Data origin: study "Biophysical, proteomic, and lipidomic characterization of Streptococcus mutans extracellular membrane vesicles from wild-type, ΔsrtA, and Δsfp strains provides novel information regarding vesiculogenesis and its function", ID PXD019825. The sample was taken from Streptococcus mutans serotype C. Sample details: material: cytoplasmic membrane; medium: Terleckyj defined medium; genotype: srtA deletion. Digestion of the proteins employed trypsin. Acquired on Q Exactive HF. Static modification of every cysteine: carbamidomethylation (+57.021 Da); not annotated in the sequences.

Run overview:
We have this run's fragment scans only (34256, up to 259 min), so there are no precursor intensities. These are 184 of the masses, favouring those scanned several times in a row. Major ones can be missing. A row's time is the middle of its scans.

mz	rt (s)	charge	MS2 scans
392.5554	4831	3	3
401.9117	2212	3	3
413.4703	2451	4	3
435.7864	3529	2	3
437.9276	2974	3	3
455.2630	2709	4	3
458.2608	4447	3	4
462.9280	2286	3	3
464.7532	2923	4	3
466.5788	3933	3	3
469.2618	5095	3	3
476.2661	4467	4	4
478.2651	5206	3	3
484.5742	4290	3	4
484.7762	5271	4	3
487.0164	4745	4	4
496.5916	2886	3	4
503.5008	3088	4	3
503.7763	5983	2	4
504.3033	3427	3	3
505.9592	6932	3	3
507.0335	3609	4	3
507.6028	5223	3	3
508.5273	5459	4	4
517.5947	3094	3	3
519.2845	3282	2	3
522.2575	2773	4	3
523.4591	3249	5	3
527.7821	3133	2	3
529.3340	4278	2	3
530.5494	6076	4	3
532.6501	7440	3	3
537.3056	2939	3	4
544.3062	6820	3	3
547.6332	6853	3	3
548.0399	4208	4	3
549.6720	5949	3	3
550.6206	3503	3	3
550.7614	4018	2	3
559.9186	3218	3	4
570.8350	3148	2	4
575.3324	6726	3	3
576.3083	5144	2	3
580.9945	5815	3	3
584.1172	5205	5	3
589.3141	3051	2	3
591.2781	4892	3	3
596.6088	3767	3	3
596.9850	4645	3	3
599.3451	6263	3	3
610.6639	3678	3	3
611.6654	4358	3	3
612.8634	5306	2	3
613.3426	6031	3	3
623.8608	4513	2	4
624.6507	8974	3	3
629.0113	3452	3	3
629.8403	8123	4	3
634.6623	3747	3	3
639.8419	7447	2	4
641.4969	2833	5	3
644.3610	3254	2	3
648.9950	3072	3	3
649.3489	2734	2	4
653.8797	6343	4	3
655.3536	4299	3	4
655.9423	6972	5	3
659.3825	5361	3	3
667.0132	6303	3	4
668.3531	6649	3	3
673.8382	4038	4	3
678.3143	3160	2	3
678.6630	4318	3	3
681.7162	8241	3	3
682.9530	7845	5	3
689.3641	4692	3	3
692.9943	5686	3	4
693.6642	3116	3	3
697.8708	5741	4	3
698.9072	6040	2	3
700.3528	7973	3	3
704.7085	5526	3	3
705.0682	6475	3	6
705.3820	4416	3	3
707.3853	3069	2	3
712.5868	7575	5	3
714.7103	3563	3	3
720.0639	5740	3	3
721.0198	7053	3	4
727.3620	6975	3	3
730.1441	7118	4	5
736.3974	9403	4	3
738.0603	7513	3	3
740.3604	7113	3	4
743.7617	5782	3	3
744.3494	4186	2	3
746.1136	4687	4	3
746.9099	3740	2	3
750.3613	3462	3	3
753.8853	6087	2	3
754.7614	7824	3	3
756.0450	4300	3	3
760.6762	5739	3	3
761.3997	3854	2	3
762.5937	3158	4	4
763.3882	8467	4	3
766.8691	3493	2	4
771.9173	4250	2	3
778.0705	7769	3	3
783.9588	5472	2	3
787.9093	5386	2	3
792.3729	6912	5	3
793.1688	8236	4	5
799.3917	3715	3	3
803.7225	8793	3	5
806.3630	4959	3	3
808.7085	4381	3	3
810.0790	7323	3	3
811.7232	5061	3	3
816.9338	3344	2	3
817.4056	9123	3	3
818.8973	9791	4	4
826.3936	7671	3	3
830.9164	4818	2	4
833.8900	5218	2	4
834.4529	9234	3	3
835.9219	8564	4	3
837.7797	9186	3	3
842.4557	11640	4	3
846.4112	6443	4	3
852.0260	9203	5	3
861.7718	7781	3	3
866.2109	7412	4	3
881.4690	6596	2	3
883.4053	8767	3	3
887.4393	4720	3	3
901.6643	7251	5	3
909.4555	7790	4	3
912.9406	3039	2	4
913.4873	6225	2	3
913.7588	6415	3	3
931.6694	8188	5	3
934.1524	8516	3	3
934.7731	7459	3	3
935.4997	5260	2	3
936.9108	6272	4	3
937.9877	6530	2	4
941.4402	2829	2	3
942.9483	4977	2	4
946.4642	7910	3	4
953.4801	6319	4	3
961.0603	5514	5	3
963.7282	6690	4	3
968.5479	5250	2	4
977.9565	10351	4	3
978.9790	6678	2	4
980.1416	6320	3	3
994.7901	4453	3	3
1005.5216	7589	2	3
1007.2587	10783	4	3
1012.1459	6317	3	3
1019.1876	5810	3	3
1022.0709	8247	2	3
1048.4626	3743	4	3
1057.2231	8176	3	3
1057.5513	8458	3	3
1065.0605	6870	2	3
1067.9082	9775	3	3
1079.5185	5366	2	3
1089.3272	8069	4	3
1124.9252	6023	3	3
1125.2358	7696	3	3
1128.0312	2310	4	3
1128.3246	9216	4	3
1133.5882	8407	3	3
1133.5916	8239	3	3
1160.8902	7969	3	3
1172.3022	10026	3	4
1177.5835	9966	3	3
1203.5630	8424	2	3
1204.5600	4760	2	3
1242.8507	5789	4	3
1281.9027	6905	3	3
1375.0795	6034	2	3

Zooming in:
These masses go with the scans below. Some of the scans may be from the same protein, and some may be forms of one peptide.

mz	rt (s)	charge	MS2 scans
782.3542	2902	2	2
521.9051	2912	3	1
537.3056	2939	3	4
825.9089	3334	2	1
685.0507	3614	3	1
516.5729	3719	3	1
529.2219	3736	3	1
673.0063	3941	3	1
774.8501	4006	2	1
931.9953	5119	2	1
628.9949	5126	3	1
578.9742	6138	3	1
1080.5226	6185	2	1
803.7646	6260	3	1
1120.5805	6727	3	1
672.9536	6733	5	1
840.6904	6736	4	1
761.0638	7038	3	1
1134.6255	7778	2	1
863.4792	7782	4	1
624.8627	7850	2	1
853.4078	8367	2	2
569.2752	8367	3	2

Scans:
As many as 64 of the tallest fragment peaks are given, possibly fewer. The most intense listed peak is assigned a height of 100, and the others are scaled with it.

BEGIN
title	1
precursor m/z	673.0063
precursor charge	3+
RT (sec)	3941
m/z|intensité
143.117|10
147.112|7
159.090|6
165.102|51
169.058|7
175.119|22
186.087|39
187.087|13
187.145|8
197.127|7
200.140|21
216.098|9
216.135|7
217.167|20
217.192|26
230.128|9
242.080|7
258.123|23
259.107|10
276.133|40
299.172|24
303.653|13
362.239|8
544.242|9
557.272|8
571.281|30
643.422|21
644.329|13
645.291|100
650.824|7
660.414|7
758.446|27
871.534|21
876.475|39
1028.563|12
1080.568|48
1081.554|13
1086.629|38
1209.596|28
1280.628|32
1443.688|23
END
Explained peaks:
mz,ion
147.112,y1
258.123,b2-H2O
259.107,b2-NH3
276.133,b2
299.172,int(ANI)
362.239,y3
557.272,b5-NH3
660.414,y6
876.475,y8
1080.568,y10
1209.596,y11
1280.628,y12
1443.688,y13
Peptide call: FQANIYAEGFSEANLSKK (confidence 99%)
From: Peptidoglycan branched peptide synthesis protein MurM (murM, Q8DV07)

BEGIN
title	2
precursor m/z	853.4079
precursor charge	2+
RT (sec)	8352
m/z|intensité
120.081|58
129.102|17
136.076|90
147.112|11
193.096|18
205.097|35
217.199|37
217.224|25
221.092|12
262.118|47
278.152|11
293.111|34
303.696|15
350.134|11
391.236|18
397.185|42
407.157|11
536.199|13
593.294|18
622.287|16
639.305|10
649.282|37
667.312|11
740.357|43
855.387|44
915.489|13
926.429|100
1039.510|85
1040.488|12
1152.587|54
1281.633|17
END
Explained peaks:
mz,ion
120.081,imm(F)
129.102,y1-H2O
136.076,imm(Y)
147.112,y1
193.096,int(GY-CO)
205.097,b2
221.092,int(GY)
262.118,b3
278.152,y2
293.111,int(YE)
350.134,int(GYE)
391.236,y3
407.157,int(GGYE)
593.294,y5
667.312,b6
740.357,y6
855.387,y7
926.429,y8
1039.510,y9
1152.587,y10
1281.633,y11
Peptide call: FGGYELLADFSDLMK (confidence 99%)
From: Peptidoglycan branched peptide synthesis protein MurM (murM, Q8DV07)

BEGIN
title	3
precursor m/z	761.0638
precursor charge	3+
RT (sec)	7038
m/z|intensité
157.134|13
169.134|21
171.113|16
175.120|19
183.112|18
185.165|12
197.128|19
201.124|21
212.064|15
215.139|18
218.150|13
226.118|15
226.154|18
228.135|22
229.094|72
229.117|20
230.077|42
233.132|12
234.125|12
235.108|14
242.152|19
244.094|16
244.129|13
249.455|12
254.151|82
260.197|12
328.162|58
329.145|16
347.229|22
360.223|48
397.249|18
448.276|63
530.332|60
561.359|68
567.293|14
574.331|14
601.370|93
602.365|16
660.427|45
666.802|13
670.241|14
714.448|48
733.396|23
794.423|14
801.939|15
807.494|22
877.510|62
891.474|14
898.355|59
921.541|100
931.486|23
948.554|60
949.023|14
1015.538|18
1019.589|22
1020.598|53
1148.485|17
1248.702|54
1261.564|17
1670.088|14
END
Explained peaks:
mz,ion
226.154,a3
254.151,b3
260.197,y2
347.229,y3
448.276,y4
561.359,y5
660.427,y6
801.939,y14-NH3^2
807.494,y7
921.541,y8
949.023,y16^2
1020.598,y9
1148.485,b10
1248.702,y11
1261.564,b11
Peptide call: GPVMNYQDKDLVNFVLTSLK (confidence 90%)
From: Peptidoglycan branched peptide synthesis protein MurM (murM, Q8DV07)
Probably mixed in: NNVASVTFADNEAAYLAGIAAAK (3+), giving y2 218.150, b2 229.094, b3 328.162, y4 360.223, y6 530.332, y7 601.370, y8 714.448, y9 877.510, y10 948.554, y11 1019.589

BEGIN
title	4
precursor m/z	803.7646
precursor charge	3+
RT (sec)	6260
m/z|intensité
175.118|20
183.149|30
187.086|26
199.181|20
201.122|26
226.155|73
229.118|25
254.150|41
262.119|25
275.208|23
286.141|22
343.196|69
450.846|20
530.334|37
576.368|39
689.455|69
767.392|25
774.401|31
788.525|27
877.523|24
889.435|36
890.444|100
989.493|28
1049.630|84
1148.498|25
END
Against scan 3, this peptide measures about 128.10 Da heavier. The peaks in common include that scan's b3 and b10. Moved by the same mass: scan 3's y4 to 576.368 (y5 here), y5 to 689.455 (y6 here), y6 to 788.525 (y7 here), y8 to 1049.630 (y9 here).
Explained peaks:
mz,ion
201.122,int(SL)
226.155,a3
229.118,int(DL)
254.150,b3
262.119,int(NF)
275.208,y2
576.368,y5
689.455,y6
788.525,y7
1049.630,y9
1148.498,b10
Peptide call: GPVMNYQDKDLVNFVLTSLKK (confidence 90%)
From: Peptidoglycan branched peptide synthesis protein MurM (murM, Q8DV07)

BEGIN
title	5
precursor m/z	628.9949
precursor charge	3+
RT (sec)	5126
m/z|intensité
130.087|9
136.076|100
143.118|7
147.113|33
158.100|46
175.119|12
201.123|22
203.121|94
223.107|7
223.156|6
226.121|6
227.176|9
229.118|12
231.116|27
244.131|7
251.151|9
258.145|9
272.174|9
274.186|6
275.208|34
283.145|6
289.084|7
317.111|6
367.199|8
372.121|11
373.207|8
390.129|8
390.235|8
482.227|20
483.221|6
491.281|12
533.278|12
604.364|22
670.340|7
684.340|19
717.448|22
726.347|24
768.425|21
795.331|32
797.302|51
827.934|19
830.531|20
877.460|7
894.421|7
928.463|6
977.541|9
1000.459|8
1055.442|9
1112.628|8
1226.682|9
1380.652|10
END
Explained peaks:
mz,ion
130.087,y1-NH3
136.076,imm(Y)
147.113,y1
203.121,a2
227.176,int(LL)
231.116,b2
244.131,int(DK)
275.208,y2
373.207,y3-NH3
390.235,y3
491.281,y4
604.364,y5
717.448,y6
795.331,b7
827.934,y14^2
830.531,y7
877.460,y15^2
1055.442,b9
Peptide call: MVADLENPYLLITDKK with a sodium ion in place of a proton (+21.982 Da) (unlocalised) (confidence 90%)
From: Chaperonin GroEL (groEL, Q8CWW6)

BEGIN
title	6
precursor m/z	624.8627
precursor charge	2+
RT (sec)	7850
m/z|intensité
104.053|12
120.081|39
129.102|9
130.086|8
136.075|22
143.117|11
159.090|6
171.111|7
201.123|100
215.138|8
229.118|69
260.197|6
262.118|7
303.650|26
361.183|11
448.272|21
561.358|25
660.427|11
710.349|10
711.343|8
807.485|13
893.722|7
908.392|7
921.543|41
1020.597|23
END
Relative to scan 3, the neutral mass is about 1032.46 Da lighter. Shared peaks include that scan's y2, y4, y5, y6, y7, y8 and y9.
Explained peaks:
mz,ion
120.081,imm(F)
129.102,y1-H2O
130.086,y1-NH3
201.123,a2
215.138,int(LT)
229.118,b2
260.197,y2
262.118,int(NF)
361.183,int(VNF)
448.272,y4
561.358,y5
660.427,y6
807.485,y7
921.543,y8
1020.597,y9
Peptide call: DLVNFVLTSLK (confidence 99%)
From: Peptidoglycan branched peptide synthesis protein MurM (murM, Q8DV07)

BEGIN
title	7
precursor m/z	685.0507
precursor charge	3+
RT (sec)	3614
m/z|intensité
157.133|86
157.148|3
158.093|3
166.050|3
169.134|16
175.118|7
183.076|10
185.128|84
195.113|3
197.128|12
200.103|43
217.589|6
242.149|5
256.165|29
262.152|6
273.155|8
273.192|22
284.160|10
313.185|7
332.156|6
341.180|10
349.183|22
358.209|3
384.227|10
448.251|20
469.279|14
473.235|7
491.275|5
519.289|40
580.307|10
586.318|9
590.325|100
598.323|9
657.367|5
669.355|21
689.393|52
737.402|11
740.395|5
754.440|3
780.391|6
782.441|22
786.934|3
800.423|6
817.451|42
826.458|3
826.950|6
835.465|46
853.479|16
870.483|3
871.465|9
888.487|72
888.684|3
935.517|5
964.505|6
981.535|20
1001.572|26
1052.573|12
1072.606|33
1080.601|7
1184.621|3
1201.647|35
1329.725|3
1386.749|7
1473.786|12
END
Explained peaks:
mz,ion
157.133,a2
158.093,y1-NH3
169.134,int(PV-CO)
175.118,y1
185.128,b2
197.128,int(PV)
200.103,int(AQ)
242.149,int(VAA)
256.165,b3
262.152,y2
273.155,int(SGK)
284.160,int(PVS)
313.185,int(IAQ)
332.156,y3-NH3
341.180,int(PVSG)
349.183,y3
384.227,b4
448.251,y4
469.279,int(PVSGK)
491.275,b10^2
519.289,y5
590.325,y6
598.323,int(PVSGKE)
689.393,y7
737.402,y15^2
786.934,y16^2
800.423,y8-NH3
817.451,y8
826.458,y17-H2O^2
826.950,y17-NH3^2
835.465,y17^2
870.483,y9-H2O
871.465,y9-NH3
888.487,y9
964.505,b10-NH3
981.535,b10
1001.572,y10
1052.573,b11
1072.606,y11
1184.621,y12-NH3
1201.647,y12
1473.786,y15
Peptide call: AIAQPVSGKEAIAQVAAVSSR (confidence 99%)
From: Chaperonin GroEL (groEL, Q8CWW6)

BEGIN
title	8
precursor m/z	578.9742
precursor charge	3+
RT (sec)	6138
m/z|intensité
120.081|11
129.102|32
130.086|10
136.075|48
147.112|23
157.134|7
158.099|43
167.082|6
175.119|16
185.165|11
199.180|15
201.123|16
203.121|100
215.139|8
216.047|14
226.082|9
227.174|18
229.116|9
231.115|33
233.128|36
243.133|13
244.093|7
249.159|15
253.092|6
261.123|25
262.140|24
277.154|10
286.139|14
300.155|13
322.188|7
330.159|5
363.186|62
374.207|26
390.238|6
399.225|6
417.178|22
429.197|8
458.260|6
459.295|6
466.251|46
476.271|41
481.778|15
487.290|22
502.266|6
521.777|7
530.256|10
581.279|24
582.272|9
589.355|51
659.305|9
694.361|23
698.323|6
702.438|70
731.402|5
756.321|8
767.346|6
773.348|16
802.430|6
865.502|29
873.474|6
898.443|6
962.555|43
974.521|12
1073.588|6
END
Against scan 5, the neutral mass is about 150.06 Da lighter. Shared peaks include that scan's b2 and y1. Moved by the same mass, divided by the ion's charge: that scan's y15^2 to 802.430 (y14^2 here).
Explained peaks:
mz,ion
129.102,y1-H2O
130.086,y1-NH3
136.075,imm(Y)
147.112,y1
199.180,int(LL-CO)
201.123,int(DL-CO)
203.121,a2
215.139,int(IT)
226.082,int(EN-H2O)
227.174,int(LL)
229.116,int(DL)
231.115,b2
233.128,int(PY-CO)
243.133,int(LE)
244.093,int(EN)
249.159,int(YL-CO)
261.123,int(PY)
262.140,y2
277.154,int(YL)
286.139,int(VAD)
300.155,int(ADL)
363.186,y3
374.207,int(PYL)
390.238,int(YLL)
399.225,int(VADL)
417.178,b4
429.197,int(ADLE)
458.260,y4-H2O
476.271,y4
481.778,y8^2
487.290,int(PYLL)
502.266,y13^3
589.355,y5
659.305,b6
702.438,y6
756.321,b7-NH3
773.348,b7
802.430,y14^2
865.502,y7
962.555,y8
Peptide call: MVADLENPYLLITDK (confidence 90%)
From: Chaperonin GroEL (groEL, Q8CWW6)
Probably mixed in: ALHDNFSIKEGLMTTIHAYTGDQMVLDGPHR (6+), giving y1 175.119, b3 322.188, y4 466.251, y5 581.279, y6 694.361, b6 698.323, b8 898.443

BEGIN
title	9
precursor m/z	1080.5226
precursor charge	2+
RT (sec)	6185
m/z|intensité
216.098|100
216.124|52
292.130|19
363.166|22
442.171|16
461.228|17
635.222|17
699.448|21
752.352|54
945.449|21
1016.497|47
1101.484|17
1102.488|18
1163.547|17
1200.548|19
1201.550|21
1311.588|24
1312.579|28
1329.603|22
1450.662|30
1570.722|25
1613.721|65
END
Explained peaks:
mz,ion
292.130,b2
363.166,b3
945.449,y8
1016.497,y9
1163.547,y10
1450.662,y12
1613.721,y13
Peptide call: YQAAIYTWFATANHAFER (confidence 90%)
From: Peptidoglycan branched peptide synthesis protein MurM (murM, Q8DV07)

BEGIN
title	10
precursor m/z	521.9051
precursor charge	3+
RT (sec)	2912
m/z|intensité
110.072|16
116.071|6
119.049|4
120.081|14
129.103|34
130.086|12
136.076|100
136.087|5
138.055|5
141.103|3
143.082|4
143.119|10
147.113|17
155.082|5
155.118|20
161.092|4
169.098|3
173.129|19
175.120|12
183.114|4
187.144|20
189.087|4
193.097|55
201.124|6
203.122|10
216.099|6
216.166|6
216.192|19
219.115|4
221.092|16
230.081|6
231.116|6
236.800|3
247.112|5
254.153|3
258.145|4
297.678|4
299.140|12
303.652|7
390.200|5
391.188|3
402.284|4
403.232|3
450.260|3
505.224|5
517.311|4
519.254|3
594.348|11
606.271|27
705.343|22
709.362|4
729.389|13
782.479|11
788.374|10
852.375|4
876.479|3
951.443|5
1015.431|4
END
Explained peaks:
mz,ion
129.103,y1-H2O
130.086,y1-NH3
136.076,imm(Y)
147.113,y1
173.129,int(LS-CO)
183.114,int(LS-H2O)
193.097,a2
201.124,int(LS)
216.099,int(SQ)
219.115,int(M[+15.9949]V-CO)
221.092,b2
247.112,int(M[+15.9949]V)
258.145,y2-H2O
390.200,y3
505.224,y4
606.271,y5
705.343,y6
788.374,y7-CH4SO
852.375,y7
951.443,y8-CH4SO
1015.431,y8
Peptide call: GYLSQYM[+15.9949]VTDNEK (confidence 99%)
From: Chaperonin GroEL (groEL, Q8CWW6)

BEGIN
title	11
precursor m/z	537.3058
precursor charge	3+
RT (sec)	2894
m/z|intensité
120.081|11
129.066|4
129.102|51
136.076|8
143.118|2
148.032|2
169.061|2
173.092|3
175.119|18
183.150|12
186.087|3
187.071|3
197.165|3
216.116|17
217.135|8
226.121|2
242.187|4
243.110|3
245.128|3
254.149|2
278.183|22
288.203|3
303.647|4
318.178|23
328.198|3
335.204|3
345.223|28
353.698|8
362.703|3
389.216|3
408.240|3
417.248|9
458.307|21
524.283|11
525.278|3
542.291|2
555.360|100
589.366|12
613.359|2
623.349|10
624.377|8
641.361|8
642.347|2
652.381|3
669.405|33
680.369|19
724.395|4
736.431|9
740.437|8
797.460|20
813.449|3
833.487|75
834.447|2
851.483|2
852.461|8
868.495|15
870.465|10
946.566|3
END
Explained peaks:
mz,ion
129.066,int(AG)
169.061,b2-H2O
173.092,int(TA)
175.119,y1
186.087,int(AN)
187.071,b2
243.110,int(GAN)
278.183,y5^2
288.203,y2
328.198,y3-NH3
335.204,y6^2
345.223,y3
362.703,b7-H2O^2
458.307,y4
524.283,b5-H2O
542.291,b5
555.360,y5
623.349,b6-H2O
641.361,b6
652.381,y6-NH3
669.405,y6
724.395,b7-H2O
740.437,y7
797.460,y8
813.449,b8
852.461,b9-H2O
868.495,y9
870.465,b9
Peptide call: EGLKNVTAGANPIGIR (confidence 99%)
From: Chaperonin GroEL (groEL, Q8CWW6)
Probably mixed in: KIPFTTLVR (2+), giving b2 242.187, y5 589.366, y6 736.431, y7 833.487, y8 946.566

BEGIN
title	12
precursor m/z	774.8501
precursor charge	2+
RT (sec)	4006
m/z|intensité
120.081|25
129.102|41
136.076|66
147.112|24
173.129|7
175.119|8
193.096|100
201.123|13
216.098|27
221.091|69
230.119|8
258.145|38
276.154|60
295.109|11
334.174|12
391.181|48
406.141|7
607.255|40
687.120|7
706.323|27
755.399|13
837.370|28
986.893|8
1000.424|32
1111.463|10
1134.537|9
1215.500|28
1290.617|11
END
Against scan 10, the neutral mass is about 15.01 Da lighter. Shared peaks include scan 10's b2 and y1. Shifted by that mass: that scan's y7 to 837.370, y8 to 1000.424.
Explained peaks:
mz,ion
129.102,y1-H2O
136.076,imm(Y)
147.112,y1
173.129,int(LS-CO)
193.096,a2
201.123,int(LS)
216.098,int(SQ)
221.091,b2
258.145,y2-H2O
276.154,y2
295.109,int(YM)
334.174,b3
391.181,y3
607.255,y5
706.323,y6
837.370,y7
1000.424,y8
1111.463,y9-NH3
Peptide call: GYLSQYMVTDN[+0.9840]EK (confidence 99%)
From: Chaperonin GroEL (groEL, Q8CWW6)

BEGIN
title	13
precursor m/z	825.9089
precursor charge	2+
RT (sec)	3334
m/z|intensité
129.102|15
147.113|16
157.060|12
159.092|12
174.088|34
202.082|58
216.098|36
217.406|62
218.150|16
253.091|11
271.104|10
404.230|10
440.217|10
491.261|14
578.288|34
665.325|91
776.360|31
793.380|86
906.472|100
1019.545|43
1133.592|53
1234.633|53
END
Explained peaks:
mz,ion
129.102,y1-H2O
147.113,y1
159.092,imm(W)
174.088,a2
202.082,b2
216.098,int(SQ)
218.150,y2
271.104,b3-H2O
404.230,y3
491.261,y4
578.288,y5
665.325,y6
776.360,y7-NH3
793.380,y7
906.472,y8
1019.545,y9
1133.592,y10
1234.633,y11
Peptide call: NSSQTNLLQSSSWAK (confidence 99%)
From: Peptidoglycan branched peptide synthesis protein MurM (murM, Q8DV07)

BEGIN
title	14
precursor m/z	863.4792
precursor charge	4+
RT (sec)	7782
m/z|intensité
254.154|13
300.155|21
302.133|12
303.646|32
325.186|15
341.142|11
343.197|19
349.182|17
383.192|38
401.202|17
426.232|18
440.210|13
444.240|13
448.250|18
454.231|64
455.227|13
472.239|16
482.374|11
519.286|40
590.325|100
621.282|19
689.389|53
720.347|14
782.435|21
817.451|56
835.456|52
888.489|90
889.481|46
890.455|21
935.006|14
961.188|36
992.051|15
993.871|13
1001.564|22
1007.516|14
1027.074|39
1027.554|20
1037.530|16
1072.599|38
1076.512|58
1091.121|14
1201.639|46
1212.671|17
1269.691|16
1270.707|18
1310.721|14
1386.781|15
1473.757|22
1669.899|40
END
Against scan 7, the neutral mass is about 1397.76 Da heavier. The peaks in common include scan 7's y6, y7, y8, y9, y10, y11, y12 and y17^2.
Explained peaks:
mz,ion
300.155,b3
302.133,int(ETA)
325.186,int(QPV)
343.197,int(TAVA)
349.182,y3
383.192,b4-H2O
401.202,b4
444.240,a5
448.250,y4
454.231,b5-H2O
472.239,b5
519.286,y5
590.325,y6
689.389,y7
817.451,y8
835.456,y17^2
888.489,y9
935.006,y19^2
993.871,y30^3
1001.564,y10
1027.074,y21^2
1072.599,y11
1091.121,y22^2
1201.639,y12
1269.691,y25^2
1310.721,y26-NH3^2
1386.781,y14
1669.899,y17
Peptide call: GIETAVATAVDELKAIAQPVSGKEAIAQVAAVSSR (confidence 99%)
From: Chaperonin GroEL (groEL, Q8CWW6)

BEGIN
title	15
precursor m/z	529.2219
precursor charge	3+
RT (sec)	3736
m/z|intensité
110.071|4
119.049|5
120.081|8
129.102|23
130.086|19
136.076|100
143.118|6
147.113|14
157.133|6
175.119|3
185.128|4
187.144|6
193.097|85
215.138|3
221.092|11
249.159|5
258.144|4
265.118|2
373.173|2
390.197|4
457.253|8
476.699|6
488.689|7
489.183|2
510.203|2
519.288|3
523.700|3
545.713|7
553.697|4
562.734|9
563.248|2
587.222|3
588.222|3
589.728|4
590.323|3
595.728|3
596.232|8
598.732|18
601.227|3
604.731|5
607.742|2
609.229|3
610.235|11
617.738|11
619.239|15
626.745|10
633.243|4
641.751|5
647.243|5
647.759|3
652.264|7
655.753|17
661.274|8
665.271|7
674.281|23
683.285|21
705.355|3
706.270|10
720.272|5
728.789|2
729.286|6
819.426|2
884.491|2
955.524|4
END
Explained peaks: no ion series assigned
Peptide call: unidentified

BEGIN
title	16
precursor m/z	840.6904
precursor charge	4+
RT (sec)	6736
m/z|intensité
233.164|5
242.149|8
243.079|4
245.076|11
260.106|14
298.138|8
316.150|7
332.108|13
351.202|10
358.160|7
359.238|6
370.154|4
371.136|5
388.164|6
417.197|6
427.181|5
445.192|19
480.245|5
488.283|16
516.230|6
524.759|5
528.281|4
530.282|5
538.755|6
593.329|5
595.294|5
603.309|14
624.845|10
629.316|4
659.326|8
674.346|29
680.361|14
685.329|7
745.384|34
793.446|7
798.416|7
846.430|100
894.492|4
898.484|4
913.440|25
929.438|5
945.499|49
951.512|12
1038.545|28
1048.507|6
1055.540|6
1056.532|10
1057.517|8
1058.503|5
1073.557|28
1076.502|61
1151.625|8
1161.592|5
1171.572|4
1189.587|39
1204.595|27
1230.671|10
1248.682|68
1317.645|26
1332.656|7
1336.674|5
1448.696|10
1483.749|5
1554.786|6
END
Explained peaks:
mz,ion
298.138,b3-H2O
316.150,b3
332.108,int(SDE)
351.202,y3
358.160,int(DEI)
417.197,a4
427.181,b4-H2O
445.192,b4
480.245,y4
593.329,y5
624.845,y12^2
629.316,b6
680.361,y6
793.446,y7
894.492,y8
951.512,y9
1038.545,y10
1056.532,b19^2
1151.625,y11
1161.592,b21^2
1230.671,y12-H2O
1248.682,y12
1483.749,b13
Peptide call: LSDEIAFLQEHLSQGKDTVPLSGTLSLEFGK (confidence 90%)
From: Peptidoglycan branched peptide synthesis protein MurM (murM, Q8DV07)
Probably mixed in: FLASHELDYIQMQVTAADEALR (3+), giving y3 359.238, y4 488.283, y5 603.309, y6 674.346, b6 685.329, y7 745.384, b7 798.416, y8 846.430, b8 913.440, y9 945.499, y10 1073.557, b9 1076.502, b10 1189.587, y11 1204.595, b11 1317.645, y12 1332.656, b12 1448.696

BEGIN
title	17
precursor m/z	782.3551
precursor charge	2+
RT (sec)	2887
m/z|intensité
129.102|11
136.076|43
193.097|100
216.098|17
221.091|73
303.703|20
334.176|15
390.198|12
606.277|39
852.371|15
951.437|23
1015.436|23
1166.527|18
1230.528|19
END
The same neutral mass as scan 10, in a different charge state and at about the same time. Shared peaks include scan 10's b2, y3, y5, y7 and y8.
Explained peaks:
mz,ion
129.102,y1-H2O
136.076,imm(Y)
193.097,a2
216.098,int(SQ)
221.091,b2
334.176,b3
390.198,y3
606.277,y5
852.371,y7
951.437,y8-CH4SO
1015.436,y8
1166.527,y10-CH4SO
1230.528,y10
Peptide call: GYLSQYM[+15.9949]VTDNEK (confidence 99%)
From: Chaperonin GroEL (groEL, Q8CWW6)

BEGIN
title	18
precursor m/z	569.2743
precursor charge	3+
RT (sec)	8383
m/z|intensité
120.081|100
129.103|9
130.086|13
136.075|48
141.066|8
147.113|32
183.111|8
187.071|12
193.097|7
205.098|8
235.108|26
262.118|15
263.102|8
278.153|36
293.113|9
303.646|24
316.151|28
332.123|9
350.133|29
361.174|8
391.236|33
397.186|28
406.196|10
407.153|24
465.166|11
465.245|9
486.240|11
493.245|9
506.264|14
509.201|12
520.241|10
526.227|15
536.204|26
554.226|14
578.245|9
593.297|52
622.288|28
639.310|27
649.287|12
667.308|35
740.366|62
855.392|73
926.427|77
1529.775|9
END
Same neutral mass as scan 2, in a different charge state. Shared peaks include that scan's b6, y1, y2, y3, y5, y6, y7 and y8.
Explained peaks:
mz,ion
120.081,imm(F)
129.103,y1-H2O
130.086,y1-NH3
136.075,imm(Y)
147.113,y1
187.071,int(AD)
205.098,b2
235.108,int(FS)
262.118,b3
263.102,int(DF)
278.153,y2
293.113,int(YE)
316.151,int(SDL)
332.123,int(GYE-H2O)
350.133,int(GYE)
391.236,y3
406.196,int(YEL)
407.153,int(GGYE)
506.264,y4
526.227,a5
554.226,b5
593.297,y5
639.310,a6
667.308,b6
740.366,y6
855.392,y7
926.427,y8
Peptide call: FGGYELLADFSDLMK (confidence 99%)
From: Peptidoglycan branched peptide synthesis protein MurM (murM, Q8DV07)

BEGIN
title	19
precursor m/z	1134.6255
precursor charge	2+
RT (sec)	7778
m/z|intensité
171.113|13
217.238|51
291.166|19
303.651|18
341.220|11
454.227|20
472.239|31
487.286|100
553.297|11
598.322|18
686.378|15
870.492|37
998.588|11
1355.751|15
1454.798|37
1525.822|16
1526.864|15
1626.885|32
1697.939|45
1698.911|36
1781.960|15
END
Explained peaks:
mz,ion
171.113,b2
291.166,y3
454.227,b5-H2O
472.239,b5
487.286,y5
553.297,b6-H2O
598.322,y6-NH3
686.378,y7
870.492,y9
998.588,y10
1355.751,y13
1454.798,y14
1626.885,y16
1697.939,y17
1781.960,b18
Peptide call: GIETAVATAVDELKAIAQPVSGK (confidence 99%)
From: Chaperonin GroEL (groEL, Q8CWW6)

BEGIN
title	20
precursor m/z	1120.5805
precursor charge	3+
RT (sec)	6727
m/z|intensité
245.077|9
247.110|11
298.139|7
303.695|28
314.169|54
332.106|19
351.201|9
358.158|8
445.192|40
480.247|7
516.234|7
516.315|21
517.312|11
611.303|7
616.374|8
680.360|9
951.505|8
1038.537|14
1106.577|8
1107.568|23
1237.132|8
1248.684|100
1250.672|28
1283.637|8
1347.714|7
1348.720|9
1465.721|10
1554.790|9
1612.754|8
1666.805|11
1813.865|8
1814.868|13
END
The same neutral mass as scan 16, in a different charge state and at about the same time. Shared peaks include scan 16's b4, y3, y4, y6, y9, y10 and y12.
Explained peaks:
mz,ion
245.077,int(DE)
298.139,b3-H2O
314.169,int(EIA)
332.106,int(SDE)
351.201,y3
358.158,int(DEI)
445.192,b4
480.247,y4
611.303,b6-H2O
680.360,y6
951.505,y9
1038.537,y10
1248.684,y12
1283.637,b11
1465.721,b13-H2O
Peptide call: LSDEIAFLQEHLSQGKDTVPLSGTLSLEFGK (confidence 90%)
From: Peptidoglycan branched peptide synthesis protein MurM (murM, Q8DV07)

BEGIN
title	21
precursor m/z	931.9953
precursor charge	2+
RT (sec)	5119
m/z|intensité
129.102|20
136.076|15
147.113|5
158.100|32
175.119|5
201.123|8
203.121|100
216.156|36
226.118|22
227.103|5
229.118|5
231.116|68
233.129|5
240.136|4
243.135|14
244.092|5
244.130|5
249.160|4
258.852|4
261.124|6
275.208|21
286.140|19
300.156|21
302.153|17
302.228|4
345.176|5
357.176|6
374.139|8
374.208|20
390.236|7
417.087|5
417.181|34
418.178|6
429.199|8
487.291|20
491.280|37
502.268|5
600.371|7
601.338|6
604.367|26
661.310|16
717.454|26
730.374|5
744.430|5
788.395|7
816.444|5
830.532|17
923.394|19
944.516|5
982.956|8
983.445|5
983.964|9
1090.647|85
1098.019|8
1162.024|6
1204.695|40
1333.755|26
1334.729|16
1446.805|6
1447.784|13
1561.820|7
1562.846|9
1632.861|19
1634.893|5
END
Compared with scan 5, this peptide measures about 21.99 Da lighter. The peaks in common include scan 5's b2, y1, y2, y3, y4, y5, y6 and y7.
Explained peaks:
mz,ion
129.102,y1-H2O
136.076,imm(Y)
147.113,y1
201.123,int(DL-CO)
203.121,a2
229.118,int(DL)
231.116,b2
233.129,int(PY-CO)
243.135,int(LE)
244.092,int(EN)
244.130,int(DK)
261.124,int(PY)
275.208,y2
286.140,int(VAD)
300.156,int(ADL)
302.153,b3
345.176,int(TDK)
357.176,int(LEN)
374.208,int(PYL)
390.236,y3
417.181,b4
429.199,int(ADLE)
487.291,int(PYLL)
491.280,y4
600.371,int(PYLLI)
604.367,y5
717.454,y6
830.532,y7
1090.647,y9
1204.695,y10
1333.755,y11
1446.805,y12
1561.820,y13
1632.861,y14
Peptide call: MVADLENPYLLITDKK (confidence 90%)
From: Chaperonin GroEL (groEL, Q8CWW6)

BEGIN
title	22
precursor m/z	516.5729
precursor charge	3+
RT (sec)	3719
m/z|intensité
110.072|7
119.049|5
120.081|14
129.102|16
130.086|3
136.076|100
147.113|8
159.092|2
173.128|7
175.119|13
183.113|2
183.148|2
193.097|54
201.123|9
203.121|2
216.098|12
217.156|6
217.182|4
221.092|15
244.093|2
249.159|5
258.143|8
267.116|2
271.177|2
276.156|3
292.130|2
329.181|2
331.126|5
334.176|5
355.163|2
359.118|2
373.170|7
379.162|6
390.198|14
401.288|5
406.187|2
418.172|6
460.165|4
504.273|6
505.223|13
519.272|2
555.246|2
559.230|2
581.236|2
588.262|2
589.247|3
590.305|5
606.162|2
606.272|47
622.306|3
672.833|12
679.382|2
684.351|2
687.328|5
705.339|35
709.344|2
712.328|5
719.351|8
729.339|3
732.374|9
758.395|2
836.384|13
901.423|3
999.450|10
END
Relative to scan 12, the neutral mass is about 0.99 Da lighter. Recurring here: that scan's b2, b3, y1 and y2. Shifted by that mass: scan 12's y3 to 390.198, y5 to 606.272, y6 to 705.339, y7 to 836.384, y8 to 999.450.
Explained peaks:
mz,ion
129.102,y1-H2O
130.086,y1-NH3
136.076,imm(Y)
147.113,y1
173.128,int(LS-CO)
183.113,int(LS-H2O)
193.097,a2
201.123,int(LS)
216.098,int(SQ)
221.092,b2
244.093,int(NE)
258.143,y2-H2O
276.156,y2
292.130,int(QY)
329.181,int(LSQ)
331.126,int(TDN)
334.176,b3
359.118,int(DNE)
373.170,y3-NH3
379.162,int(SQY)
390.198,y3
460.165,int(TDNE)
505.223,y4
555.246,y9-H2O^2
588.262,y5-H2O
589.247,y5-NH3
606.272,y5
687.328,y6-H2O
705.339,y6
712.328,b6
836.384,y7
999.450,y8
Peptide call: GYLSQYMVTDNEK (confidence 99%)
From: Chaperonin GroEL (groEL, Q8CWW6)

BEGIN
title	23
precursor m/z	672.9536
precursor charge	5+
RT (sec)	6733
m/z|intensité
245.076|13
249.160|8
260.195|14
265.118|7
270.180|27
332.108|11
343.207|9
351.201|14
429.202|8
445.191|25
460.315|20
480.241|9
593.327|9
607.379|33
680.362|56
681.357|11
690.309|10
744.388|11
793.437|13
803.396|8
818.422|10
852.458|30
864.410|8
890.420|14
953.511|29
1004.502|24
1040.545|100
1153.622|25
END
Explained peaks:
mz,ion
332.108,int(SDE)
351.201,y3
445.191,b4
480.241,y4
593.327,y5
680.362,y6
793.437,y7
Peptide call: LSDEIAFLQEHLSQGKDTVPLSGTLSLEFGK as its M+1 isotope (confidence 60%)
From: Peptidoglycan branched peptide synthesis protein MurM (murM, Q8DV07), if the peptide is right

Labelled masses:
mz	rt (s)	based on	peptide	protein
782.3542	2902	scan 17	GYLSQYM[+15.9949]VTDNEK	groEL
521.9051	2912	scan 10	GYLSQYM[+15.9949]VTDNEK	groEL
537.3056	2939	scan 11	EGLKNVTAGANPIGIR	groEL
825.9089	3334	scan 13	NSSQTNLLQSSSWAK	murM
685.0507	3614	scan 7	AIAQPVSGKEAIAQVAAVSSR	groEL
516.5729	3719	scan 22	GYLSQYMVTDNEK	groEL
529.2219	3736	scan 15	unlabelled	-
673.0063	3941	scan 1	FQANIYAEGFSEANLSKK	murM
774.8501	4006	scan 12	GYLSQYMVTDN[+0.9840]EK	groEL
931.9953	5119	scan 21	MVADLENPYLLITDKK	groEL
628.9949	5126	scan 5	MVADLENPYLLITDKK with a sodium ion in place of a proton (+21.982 Da); the site is not settled	groEL
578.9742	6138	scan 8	MVADLENPYLLITDK	groEL
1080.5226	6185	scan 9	YQAAIYTWFATANHAFER	murM
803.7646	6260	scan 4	GPVMNYQDKDLVNFVLTSLKK	murM
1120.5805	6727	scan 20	LSDEIAFLQEHLSQGKDTVPLSGTLSLEFGK	murM
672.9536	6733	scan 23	LSDEIAFLQEHLSQGKDTVPLSGTLSLEFGK as its M+1 isotope (uncertain)	murM, if the peptide is right
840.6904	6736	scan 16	LSDEIAFLQEHLSQGKDTVPLSGTLSLEFGK	murM
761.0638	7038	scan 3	GPVMNYQDKDLVNFVLTSLK	murM
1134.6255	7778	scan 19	GIETAVATAVDELKAIAQPVSGK	groEL
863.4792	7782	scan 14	GIETAVATAVDELKAIAQPVSGKEAIAQVAAVSSR	groEL
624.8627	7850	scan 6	DLVNFVLTSLK	murM
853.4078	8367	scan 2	FGGYELLADFSDLMK	murM
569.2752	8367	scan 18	FGGYELLADFSDLMK	murM

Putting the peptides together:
- Scans 1, 2, 3, 4, 6, 9, 13, 16, 18 and 20: 8 peptides of Peptidoglycan branched peptide synthesis protein MurM (murM, Q8DV07). These scans cover residues 19-33, 74-94, 156-173, 190-204, 280-310 and 326-343 of its 404 residues. Scan 23 may belong here too.
- Scans 5, 7, 8, 10, 11, 12, 14, 17, 19, 21 and 22: 7 peptides of Chaperonin GroEL (groEL, Q8CWW6). These scans cover residues 101-116, 118-152 and 196-224 of its 542 residues.